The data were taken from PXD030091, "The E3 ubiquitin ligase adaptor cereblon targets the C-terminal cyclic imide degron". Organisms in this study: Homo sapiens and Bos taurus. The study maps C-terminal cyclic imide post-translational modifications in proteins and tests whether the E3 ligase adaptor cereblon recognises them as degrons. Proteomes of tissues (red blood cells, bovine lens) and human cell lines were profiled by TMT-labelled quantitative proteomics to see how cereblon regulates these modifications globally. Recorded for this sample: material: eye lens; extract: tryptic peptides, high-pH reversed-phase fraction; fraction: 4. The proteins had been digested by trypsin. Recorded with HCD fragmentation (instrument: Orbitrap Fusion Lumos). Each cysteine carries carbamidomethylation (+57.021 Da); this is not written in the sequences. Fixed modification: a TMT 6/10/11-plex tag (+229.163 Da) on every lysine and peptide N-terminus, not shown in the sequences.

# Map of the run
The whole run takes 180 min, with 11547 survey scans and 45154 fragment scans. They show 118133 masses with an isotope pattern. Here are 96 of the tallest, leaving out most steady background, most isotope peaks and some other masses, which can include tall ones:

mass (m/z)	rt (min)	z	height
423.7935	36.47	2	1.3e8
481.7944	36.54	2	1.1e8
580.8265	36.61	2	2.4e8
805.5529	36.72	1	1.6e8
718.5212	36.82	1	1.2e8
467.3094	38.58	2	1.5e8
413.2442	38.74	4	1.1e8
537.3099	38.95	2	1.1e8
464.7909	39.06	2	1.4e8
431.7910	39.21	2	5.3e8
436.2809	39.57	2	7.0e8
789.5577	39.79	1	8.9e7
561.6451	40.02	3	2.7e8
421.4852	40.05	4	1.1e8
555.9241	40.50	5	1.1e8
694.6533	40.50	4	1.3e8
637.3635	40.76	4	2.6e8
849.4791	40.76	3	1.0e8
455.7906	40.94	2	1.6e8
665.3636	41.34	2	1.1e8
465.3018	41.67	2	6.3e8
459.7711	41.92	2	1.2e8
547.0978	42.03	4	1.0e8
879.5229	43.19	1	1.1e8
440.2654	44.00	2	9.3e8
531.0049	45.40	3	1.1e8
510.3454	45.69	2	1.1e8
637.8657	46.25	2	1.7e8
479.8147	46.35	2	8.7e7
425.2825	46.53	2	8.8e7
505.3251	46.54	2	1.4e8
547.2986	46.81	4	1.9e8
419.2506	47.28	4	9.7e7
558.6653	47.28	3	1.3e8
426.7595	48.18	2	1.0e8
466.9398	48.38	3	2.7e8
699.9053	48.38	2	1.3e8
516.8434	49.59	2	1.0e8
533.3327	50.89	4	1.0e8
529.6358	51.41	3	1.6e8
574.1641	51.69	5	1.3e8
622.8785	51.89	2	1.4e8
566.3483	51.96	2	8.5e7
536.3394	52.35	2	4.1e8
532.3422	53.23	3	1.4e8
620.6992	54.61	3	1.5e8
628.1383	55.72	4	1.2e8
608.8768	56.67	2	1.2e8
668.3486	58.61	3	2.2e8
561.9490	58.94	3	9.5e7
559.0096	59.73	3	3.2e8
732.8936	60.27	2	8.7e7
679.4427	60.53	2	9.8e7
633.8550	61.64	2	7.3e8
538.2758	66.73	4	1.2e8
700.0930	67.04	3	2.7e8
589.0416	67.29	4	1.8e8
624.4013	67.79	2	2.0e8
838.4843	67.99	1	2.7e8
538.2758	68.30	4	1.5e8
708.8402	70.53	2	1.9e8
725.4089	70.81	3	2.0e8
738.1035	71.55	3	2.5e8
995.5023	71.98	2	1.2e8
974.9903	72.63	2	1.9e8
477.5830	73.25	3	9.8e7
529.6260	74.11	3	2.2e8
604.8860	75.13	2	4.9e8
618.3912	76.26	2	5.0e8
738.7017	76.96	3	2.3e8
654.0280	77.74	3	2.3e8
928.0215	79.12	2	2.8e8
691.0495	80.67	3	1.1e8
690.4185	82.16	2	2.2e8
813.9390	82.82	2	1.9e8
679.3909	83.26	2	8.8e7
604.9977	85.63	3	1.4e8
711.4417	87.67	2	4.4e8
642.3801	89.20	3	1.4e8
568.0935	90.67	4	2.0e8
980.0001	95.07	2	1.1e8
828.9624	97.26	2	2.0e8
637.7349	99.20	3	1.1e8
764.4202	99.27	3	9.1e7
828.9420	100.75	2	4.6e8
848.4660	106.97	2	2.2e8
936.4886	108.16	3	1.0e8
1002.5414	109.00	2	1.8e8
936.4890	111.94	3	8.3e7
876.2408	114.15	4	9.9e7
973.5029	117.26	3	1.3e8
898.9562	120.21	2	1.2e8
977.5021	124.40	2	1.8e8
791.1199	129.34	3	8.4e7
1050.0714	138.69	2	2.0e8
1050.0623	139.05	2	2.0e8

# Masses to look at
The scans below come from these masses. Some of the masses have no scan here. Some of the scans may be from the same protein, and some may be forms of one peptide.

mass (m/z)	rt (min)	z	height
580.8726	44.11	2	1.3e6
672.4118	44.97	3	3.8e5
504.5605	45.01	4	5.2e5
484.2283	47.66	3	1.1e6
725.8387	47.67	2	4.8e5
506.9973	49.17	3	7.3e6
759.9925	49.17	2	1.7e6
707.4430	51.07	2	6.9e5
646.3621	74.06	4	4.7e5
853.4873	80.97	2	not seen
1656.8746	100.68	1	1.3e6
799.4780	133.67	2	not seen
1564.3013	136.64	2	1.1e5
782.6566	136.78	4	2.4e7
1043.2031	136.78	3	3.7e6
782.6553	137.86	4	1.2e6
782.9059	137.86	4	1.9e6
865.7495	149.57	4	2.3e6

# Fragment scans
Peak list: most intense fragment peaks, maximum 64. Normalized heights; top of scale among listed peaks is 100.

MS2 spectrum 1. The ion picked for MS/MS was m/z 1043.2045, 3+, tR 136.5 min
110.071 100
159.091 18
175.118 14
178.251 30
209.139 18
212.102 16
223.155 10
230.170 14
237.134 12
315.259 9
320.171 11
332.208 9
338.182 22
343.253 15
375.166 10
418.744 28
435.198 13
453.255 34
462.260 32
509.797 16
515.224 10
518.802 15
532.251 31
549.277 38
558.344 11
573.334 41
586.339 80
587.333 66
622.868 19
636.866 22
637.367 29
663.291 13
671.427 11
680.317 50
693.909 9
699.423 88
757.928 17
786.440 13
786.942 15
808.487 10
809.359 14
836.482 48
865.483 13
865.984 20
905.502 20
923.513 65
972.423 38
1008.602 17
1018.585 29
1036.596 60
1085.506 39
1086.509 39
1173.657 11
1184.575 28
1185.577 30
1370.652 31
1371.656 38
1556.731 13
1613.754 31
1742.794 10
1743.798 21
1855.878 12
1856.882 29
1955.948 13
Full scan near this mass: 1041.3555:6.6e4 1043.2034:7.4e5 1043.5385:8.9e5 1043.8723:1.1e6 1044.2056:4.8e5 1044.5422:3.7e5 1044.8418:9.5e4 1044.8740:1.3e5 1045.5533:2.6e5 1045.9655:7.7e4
Top candidate: LNELHSLHVLEGWWVLYEMPNYR
ID confidence: very high
Protein: Crystallin, gamma A (CRYGA, A0A452DIQ3)
Matched peaks: imm(H) 110.071, imm(W) 159.091, y1 175.118, int. HV-CO 209.139, int. PN 212.102, tag ion 230.170, int. HV 237.134, a1 315.259, y2-H2O 320.171, y2 338.182, b1 343.253, int. PNY 375.166, b5++ 418.744, y3-NH3 435.198, b6-H2O++ 453.255, b6++ 462.260, b7-H2O++ 509.797, b7++ 518.802, y4-NH3 532.251, y4 549.277, a3 558.344, b3 586.339, b8++ 587.333, b9++ 636.866, b9++ isotope 637.367, y5-NH3 663.291, a4 671.427, y5 680.317, b4 699.423, b11++ 757.928, b12++ 786.440, b12++ isotope 786.942, a5 808.487, y6 809.359, b5 836.482, b6-H2O 905.502, b6 923.513, y7 972.423, a7 1008.602, b7-H2O 1018.585, b7 1036.596, y8 1085.506, y8 isotope 1086.509, b8 1173.657, y9 1184.575, y9 isotope 1185.577, y10 1370.652, y10 isotope 1371.656, y11 1556.731, y12 1613.754, y13 1742.794, y13 isotope 1743.798, y14 1855.878

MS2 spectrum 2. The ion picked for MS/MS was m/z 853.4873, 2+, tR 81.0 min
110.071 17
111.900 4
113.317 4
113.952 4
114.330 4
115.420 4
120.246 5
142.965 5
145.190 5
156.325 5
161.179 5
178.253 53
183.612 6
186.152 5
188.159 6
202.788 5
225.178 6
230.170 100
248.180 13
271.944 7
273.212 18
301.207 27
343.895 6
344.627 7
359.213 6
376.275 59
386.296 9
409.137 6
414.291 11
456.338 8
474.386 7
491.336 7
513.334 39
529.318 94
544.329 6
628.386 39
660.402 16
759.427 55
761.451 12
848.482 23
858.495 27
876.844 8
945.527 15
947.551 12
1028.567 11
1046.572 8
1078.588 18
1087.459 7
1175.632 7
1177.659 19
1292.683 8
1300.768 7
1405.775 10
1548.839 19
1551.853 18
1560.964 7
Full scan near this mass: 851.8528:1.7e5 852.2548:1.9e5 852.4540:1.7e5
Top candidate: ALDVMVSTFHK
ID confidence: very high
Protein: Protein S100-A4 (S100A4, P35466)
Matched peaks: imm(H) 110.071, tag ion 230.170, a1 273.212, b1 301.207, y1 376.275, a2 386.296, b2 414.291, y2 513.334, b3 529.318, b4 628.386, y3 660.402, b5 759.427, y4 761.451, y5 848.482, b6 858.495, b7 945.527, y6 947.551, b8-H2O 1028.567, b8 1046.572, y7 1078.588, b9-H2O 1175.632, y8 1177.659, y9 1292.683, y10 1405.775

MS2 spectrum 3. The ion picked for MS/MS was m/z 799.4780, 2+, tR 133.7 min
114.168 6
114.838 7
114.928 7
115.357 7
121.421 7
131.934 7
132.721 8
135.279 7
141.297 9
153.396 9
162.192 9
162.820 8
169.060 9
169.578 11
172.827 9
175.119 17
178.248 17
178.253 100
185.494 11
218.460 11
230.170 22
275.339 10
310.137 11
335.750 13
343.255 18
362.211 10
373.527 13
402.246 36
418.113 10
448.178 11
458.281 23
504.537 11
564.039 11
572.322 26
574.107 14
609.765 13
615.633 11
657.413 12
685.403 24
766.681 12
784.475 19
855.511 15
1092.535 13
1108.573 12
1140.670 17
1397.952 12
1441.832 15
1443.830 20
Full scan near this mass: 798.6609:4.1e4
Top candidate: LDNLVAILDINR
ID confidence: very high
Protein: Transketolase (TKT, Q6B855)
Matched peaks: y1 175.119, tag ion 230.170, b1 343.255, y3 402.246, b2 458.281, b3 572.322, a4 657.413, b4 685.403, b5 784.475, b6 855.511, y10 1140.670

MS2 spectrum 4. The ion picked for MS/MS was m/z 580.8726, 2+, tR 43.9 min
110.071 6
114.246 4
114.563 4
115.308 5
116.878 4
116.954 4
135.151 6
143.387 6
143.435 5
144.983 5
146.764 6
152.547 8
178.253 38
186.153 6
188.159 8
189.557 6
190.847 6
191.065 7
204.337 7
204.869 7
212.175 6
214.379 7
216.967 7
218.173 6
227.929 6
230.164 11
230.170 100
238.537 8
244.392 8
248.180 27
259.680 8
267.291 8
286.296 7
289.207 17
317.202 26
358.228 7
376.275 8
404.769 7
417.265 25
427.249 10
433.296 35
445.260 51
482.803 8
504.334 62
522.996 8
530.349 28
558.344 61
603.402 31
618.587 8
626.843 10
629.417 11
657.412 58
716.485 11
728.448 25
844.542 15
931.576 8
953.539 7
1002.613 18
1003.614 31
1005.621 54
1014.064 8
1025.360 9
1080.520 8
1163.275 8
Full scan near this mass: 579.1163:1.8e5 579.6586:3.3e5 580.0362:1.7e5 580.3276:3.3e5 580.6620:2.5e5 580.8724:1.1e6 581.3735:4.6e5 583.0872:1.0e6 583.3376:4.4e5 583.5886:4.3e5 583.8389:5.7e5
Top candidate: SQLVAGK
ID confidence: very high
Protein: Cystatin-B (CSTB, P25417)
Matched peaks: tag ion 230.170, a1 289.207, b1 317.202, y1 376.275, a2 417.265, b2-H2O 427.249, y2 433.296, b2 445.260, y3 504.334, a3 530.349, b3 558.344, y4 603.402, a4 629.417, b4 657.412, y5 716.485, b5 728.448, y6 844.542

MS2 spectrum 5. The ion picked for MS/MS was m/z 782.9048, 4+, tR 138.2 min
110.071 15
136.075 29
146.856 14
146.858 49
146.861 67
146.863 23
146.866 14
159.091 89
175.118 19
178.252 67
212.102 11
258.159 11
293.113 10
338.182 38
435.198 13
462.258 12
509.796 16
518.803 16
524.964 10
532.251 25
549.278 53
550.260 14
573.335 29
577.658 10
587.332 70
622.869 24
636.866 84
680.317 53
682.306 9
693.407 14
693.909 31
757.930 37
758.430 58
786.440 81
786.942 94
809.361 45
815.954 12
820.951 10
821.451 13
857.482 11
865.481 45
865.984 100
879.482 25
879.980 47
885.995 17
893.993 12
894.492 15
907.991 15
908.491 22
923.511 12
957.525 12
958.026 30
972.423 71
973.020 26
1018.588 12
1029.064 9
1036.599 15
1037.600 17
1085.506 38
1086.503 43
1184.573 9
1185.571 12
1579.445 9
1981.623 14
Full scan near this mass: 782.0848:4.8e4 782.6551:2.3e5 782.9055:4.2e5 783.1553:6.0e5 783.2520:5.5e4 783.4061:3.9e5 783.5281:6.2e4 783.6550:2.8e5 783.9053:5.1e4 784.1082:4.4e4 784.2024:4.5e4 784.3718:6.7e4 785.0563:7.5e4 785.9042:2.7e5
Top candidate: LNELHSLHVLEGWWVLYEMPNYR isolated at M+1
ID confidence: high
Protein: Crystallin, gamma A (CRYGA, A0A452DIQ3)
Matched peaks: imm(H) 110.071, imm(Y) 136.075, imm(W) 159.091, y1 175.118, int. PN 212.102, int. YE 293.113, y2 338.182, y3-NH3 435.198, b6++ 462.258, b7-H2O++ 509.796, b7++ 518.803, y4-NH3 532.251, y4 549.278, b8++ 587.332, b9++ 636.866, y5 680.317, b10++ 693.407, b10++ isotope 693.909, b11++ 757.930, b11++ isotope 758.430, b12++ 786.440, b12++ isotope 786.942, y6 809.361, b13++ 879.482, b13++ isotope 879.980, b6 923.511, y7 972.423, b7-H2O 1018.588, b7 1036.599, b7 isotope 1037.600, y8 1085.506, y8 isotope 1086.503, y9 1184.573, y9 isotope 1185.571

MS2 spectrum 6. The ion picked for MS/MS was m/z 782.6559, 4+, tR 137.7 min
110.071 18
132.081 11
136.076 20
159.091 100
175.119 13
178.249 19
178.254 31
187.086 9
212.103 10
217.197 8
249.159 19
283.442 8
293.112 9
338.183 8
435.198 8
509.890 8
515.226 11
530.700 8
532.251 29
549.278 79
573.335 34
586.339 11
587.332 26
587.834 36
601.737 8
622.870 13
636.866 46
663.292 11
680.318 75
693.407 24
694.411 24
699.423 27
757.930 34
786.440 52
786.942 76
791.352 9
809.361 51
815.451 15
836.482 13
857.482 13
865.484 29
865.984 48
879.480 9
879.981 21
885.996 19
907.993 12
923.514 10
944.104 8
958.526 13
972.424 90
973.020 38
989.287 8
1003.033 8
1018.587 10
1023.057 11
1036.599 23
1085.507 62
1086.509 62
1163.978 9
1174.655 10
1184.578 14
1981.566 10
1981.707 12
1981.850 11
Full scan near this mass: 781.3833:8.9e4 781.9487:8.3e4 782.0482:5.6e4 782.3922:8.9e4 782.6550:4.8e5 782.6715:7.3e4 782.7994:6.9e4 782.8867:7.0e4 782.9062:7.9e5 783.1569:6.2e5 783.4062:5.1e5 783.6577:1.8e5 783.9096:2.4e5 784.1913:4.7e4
The same neutral mass as scan 1, at another charge. The peaks in common include that scan's y1, y2, y4, y5, y6, y7, y8 and y9.
Top candidate: LNELHSLHVLEGWWVLYEMPNYR
ID confidence: very high
Protein: Crystallin, gamma A (CRYGA, A0A452DIQ3)
Matched peaks: imm(H) 110.071, imm(Y) 136.076, imm(W) 159.091, y1 175.119, int. PN 212.103, int. YE 293.112, y2 338.183, y3-NH3 435.198, y4-NH3 532.251, y4 549.278, b3 586.339, b8++ 587.332, b8++ isotope 587.834, b9++ 636.866, y5-NH3 663.292, y5 680.318, b10++ 693.407, b4 699.423, b11++ 757.930, b12++ 786.440, b12++ isotope 786.942, y6-H2O 791.352, y6 809.361, b5 836.482, b13++ 879.480, b6 923.514, y7 972.424, b7-H2O 1018.587, b7 1036.599, y8 1085.507, y8 isotope 1086.509, y9 1184.578

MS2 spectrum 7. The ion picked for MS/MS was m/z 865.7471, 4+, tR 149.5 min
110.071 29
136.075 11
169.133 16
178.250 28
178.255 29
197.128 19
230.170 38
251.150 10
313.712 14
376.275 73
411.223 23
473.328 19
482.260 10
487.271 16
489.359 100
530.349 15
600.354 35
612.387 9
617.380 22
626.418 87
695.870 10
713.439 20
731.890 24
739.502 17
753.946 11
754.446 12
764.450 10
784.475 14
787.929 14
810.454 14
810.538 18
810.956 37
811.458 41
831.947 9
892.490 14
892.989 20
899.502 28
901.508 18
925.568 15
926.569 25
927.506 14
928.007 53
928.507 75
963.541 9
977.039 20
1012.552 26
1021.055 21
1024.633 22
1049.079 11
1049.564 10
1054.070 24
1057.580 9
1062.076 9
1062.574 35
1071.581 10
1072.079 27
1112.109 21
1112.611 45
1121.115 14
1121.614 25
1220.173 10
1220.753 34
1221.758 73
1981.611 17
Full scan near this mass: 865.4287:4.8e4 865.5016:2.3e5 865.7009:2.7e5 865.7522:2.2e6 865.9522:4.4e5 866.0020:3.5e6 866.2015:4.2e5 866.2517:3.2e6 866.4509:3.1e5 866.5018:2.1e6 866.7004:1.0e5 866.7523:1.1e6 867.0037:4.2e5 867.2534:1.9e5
Top candidate: GAEILADTFKDYAVSTVPVVDALHLK
ID confidence: very high
Protein: N(G),N(G)-dimethylarginine dimethylaminohydrolase 1 (DDAH1, P56965)
Matched peaks: imm(H) 110.071, imm(Y) 136.075, int. VP-CO 169.133, int. VP 197.128, tag ion 230.170, int. LH 251.150, y3++ 313.712, y1 376.275, int. PVVD 411.223, int. PVVDA 482.260, b3 487.271, y2 489.359, b4 600.354, y3 626.418, b5 713.439, y4 739.502, b6 784.475, b11++ 810.454, y5 810.538, b7 899.502, y6 925.568, b13++ 927.506, b14++ 977.039, y7 1024.633, b16-H2O++ 1062.076, b16-NH3++ 1062.574, b17-NH3++ 1112.109, b17-NH3++ isotope 1112.611, y9 1220.753

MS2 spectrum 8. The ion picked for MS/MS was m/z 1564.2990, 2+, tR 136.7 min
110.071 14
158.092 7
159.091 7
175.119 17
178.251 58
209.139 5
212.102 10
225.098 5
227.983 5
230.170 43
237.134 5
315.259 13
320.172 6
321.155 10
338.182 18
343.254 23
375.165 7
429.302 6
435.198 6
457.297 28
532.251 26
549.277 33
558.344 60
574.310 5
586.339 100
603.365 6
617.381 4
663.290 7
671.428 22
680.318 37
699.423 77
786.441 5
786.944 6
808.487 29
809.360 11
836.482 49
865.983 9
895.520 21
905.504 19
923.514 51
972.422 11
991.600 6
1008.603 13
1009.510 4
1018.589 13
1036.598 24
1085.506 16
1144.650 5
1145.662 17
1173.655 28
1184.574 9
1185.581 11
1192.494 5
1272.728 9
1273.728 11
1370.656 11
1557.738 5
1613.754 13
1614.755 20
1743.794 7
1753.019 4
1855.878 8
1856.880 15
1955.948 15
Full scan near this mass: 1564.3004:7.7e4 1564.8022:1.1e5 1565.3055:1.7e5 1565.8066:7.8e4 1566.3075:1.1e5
Same neutral mass as scan 1, at another charge and at about the same time. Recurring here: scan 1's y5, y6, y7, y8, y9, y10, y12 and y14.
Top candidate: LNELHSLHVLEGWWVLYEMPNYR
ID confidence: very high
Protein: Crystallin, gamma A (CRYGA, A0A452DIQ3)
Matched peaks: imm(H) 110.071, y1-NH3 158.092, imm(W) 159.091, y1 175.119, int. HV-CO 209.139, int. PN 212.102, int. HS 225.098, tag ion 230.170, int. HV 237.134, a1 315.259, y2-H2O 320.172, y2-NH3 321.155, y2 338.182, b1 343.254, int. PNY 375.165, a2 429.302, y3-NH3 435.198, b2 457.297, y4-NH3 532.251, y4 549.277, a3 558.344, b3 586.339, y5-NH3 663.290, a4 671.428, y5 680.318, b4 699.423, b12++ 786.441, b12++ isotope 786.944, a5 808.487, y6 809.360, b5 836.482, a6 895.520, b6-H2O 905.504, b6 923.514, y7 972.422, a7 1008.603, b7-H2O 1018.589, b7 1036.598, y8 1085.506, a8 1145.662, b8 1173.655, y9 1184.574, y9 isotope 1185.581, b9 1272.728, b9 isotope 1273.728, y10 1370.656, y12 1613.754, y12 isotope 1614.755, y14 1855.878, y14 isotope 1856.880

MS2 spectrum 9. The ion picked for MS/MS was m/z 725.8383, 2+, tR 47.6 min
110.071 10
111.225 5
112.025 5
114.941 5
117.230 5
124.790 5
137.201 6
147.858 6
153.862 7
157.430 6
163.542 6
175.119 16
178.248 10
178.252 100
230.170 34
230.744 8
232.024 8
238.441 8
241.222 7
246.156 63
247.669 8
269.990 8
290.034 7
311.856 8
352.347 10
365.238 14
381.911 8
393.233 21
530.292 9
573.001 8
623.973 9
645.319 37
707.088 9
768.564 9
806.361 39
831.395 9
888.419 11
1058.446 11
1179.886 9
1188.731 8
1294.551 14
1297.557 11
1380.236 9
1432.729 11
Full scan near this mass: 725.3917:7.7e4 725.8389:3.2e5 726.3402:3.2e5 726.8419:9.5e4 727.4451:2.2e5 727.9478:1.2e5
Top candidate: YHDWGAMDAR
ID confidence: very high
Protein: Crystallin, gamma A (CRYGA, A0A452DIQ3)
Matched peaks: imm(H) 110.071, y1 175.119, tag ion 230.170, y2 246.156, a1 365.238, b1 393.233, b2 530.292, b3 645.319, y7 806.361, b4 831.395, b5 888.419, y9 1058.446

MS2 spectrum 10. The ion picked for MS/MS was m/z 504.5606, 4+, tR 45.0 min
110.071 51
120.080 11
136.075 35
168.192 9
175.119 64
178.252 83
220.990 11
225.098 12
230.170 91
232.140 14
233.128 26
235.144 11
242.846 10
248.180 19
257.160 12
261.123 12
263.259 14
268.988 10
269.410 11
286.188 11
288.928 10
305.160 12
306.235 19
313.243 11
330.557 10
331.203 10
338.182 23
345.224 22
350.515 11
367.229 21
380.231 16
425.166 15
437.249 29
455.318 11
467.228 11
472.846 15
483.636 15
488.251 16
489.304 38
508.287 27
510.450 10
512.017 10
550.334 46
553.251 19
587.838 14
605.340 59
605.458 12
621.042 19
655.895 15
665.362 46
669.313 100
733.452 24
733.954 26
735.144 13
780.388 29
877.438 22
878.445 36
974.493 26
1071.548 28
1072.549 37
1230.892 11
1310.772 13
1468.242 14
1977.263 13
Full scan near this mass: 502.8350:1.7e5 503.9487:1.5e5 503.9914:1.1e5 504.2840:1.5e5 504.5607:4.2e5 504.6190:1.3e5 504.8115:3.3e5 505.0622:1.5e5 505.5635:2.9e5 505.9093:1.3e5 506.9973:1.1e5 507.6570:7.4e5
Top candidate: KKPPPDDIYVR
ID confidence: very high
Protein: Glutathione S-transferase A4 (GSTA4, Q5E9G0)
Matched peaks: imm(Y) 136.075, y1 175.119, tag ion 230.170, y2-NH3 257.160, int. PPDD 425.166, y3 437.249, b2++ 472.846, b7+++ 489.304, y4 550.334, y5 665.362, b7++ 733.452, b7++ isotope 733.954, y6 780.388, y7 877.438, y8 974.493, y9 1071.548

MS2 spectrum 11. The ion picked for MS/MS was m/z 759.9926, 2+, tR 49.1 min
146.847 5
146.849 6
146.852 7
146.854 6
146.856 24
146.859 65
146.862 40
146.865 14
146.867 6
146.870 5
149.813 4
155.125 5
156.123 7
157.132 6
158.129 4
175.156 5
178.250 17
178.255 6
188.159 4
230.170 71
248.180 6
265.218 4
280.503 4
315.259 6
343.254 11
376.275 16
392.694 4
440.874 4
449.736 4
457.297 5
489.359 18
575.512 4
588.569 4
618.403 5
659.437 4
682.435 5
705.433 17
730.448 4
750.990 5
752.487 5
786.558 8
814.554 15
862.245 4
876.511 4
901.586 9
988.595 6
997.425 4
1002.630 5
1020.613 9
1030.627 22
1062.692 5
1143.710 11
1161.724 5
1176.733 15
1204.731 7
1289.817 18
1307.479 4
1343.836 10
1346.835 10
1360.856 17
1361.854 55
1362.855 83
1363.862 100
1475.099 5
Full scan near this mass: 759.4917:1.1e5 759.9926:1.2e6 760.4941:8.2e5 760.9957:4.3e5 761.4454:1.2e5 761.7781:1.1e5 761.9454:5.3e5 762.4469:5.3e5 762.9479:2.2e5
Top candidate: LNKSELK
ID confidence: high
Protein: Protein S100-A4 (S100A4, P35466)
Matched peaks: tag ion 230.170, a1 315.259, b1 343.254, y1 376.275, b2 457.297, y2 489.359, y3 618.403, y4 705.433, precursor-H2O++ 750.990, a3 786.558, b3 814.554, b4 901.586, a5 1002.630, b5 1030.627, y5 1062.692, b6 1143.710, y6 1176.733

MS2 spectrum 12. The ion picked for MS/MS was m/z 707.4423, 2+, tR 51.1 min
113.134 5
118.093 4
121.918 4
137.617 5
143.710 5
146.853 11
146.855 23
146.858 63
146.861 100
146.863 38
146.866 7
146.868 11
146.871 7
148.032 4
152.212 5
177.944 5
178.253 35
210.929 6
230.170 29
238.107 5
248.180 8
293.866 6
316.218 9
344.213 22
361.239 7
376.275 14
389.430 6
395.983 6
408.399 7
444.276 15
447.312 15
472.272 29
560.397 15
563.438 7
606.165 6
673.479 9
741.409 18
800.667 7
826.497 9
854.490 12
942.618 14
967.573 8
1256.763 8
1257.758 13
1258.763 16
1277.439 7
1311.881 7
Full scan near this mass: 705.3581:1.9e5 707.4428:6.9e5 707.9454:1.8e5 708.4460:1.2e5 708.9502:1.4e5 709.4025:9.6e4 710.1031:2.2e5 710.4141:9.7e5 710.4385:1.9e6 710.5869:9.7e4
Top candidate: NQPTAIIAK
ID confidence: very high
Protein: Transketolase (TKT, Q6B855)
Matched peaks: tag ion 230.170, a1 316.218, b1 344.213, y1 376.275, a2 444.276, y2 447.312, b2 472.272, y3 560.397, y4 673.479, b5 741.409, a6 826.497, b6 854.490, y7 942.618, b7 967.573

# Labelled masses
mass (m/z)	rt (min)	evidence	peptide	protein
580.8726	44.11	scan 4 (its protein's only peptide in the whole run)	SQLVAGK	CSTB (rests on one peptide)
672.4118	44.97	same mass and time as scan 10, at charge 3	KKPPPDDIYVR	GSTA4
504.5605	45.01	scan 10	KKPPPDDIYVR	GSTA4
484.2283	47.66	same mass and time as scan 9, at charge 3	YHDWGAMDAR	CRYGA
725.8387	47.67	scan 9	YHDWGAMDAR	CRYGA
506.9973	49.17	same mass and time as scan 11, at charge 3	LNKSELK	S100A4
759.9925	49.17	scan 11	LNKSELK	S100A4
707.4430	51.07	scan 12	NQPTAIIAK	TKT
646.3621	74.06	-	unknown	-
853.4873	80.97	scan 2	ALDVMVSTFHK	S100A4
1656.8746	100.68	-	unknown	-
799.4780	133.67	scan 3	LDNLVAILDINR	TKT
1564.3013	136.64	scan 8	LNELHSLHVLEGWWVLYEMPNYR	CRYGA
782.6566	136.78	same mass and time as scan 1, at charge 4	LNELHSLHVLEGWWVLYEMPNYR	CRYGA
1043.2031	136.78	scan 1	LNELHSLHVLEGWWVLYEMPNYR	CRYGA
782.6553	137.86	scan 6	LNELHSLHVLEGWWVLYEMPNYR	CRYGA
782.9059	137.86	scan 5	LNELHSLHVLEGWWVLYEMPNYR isolated at M+1	CRYGA
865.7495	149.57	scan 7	GAEILADTFKDYAVSTVPVVDALHLK	DDAH1

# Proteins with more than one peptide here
- Scans 1, 5, 6, 8 and 9: 2 peptides of Crystallin, gamma A (CRYGA, A0A452DIQ3). These scans cover residues 118-140 and 154-163 of its 174 residues.
- Scans 2 and 11: 2 peptides of Protein S100-A4 (S100A4, P35466). These scans cover residues 8-18 and 29-35 of its 101 residues.
- Scans 3 and 12: 2 peptides of Transketolase (TKT, Q6B855). These scans cover residues 175-186 and 233-241 of its 623 residues.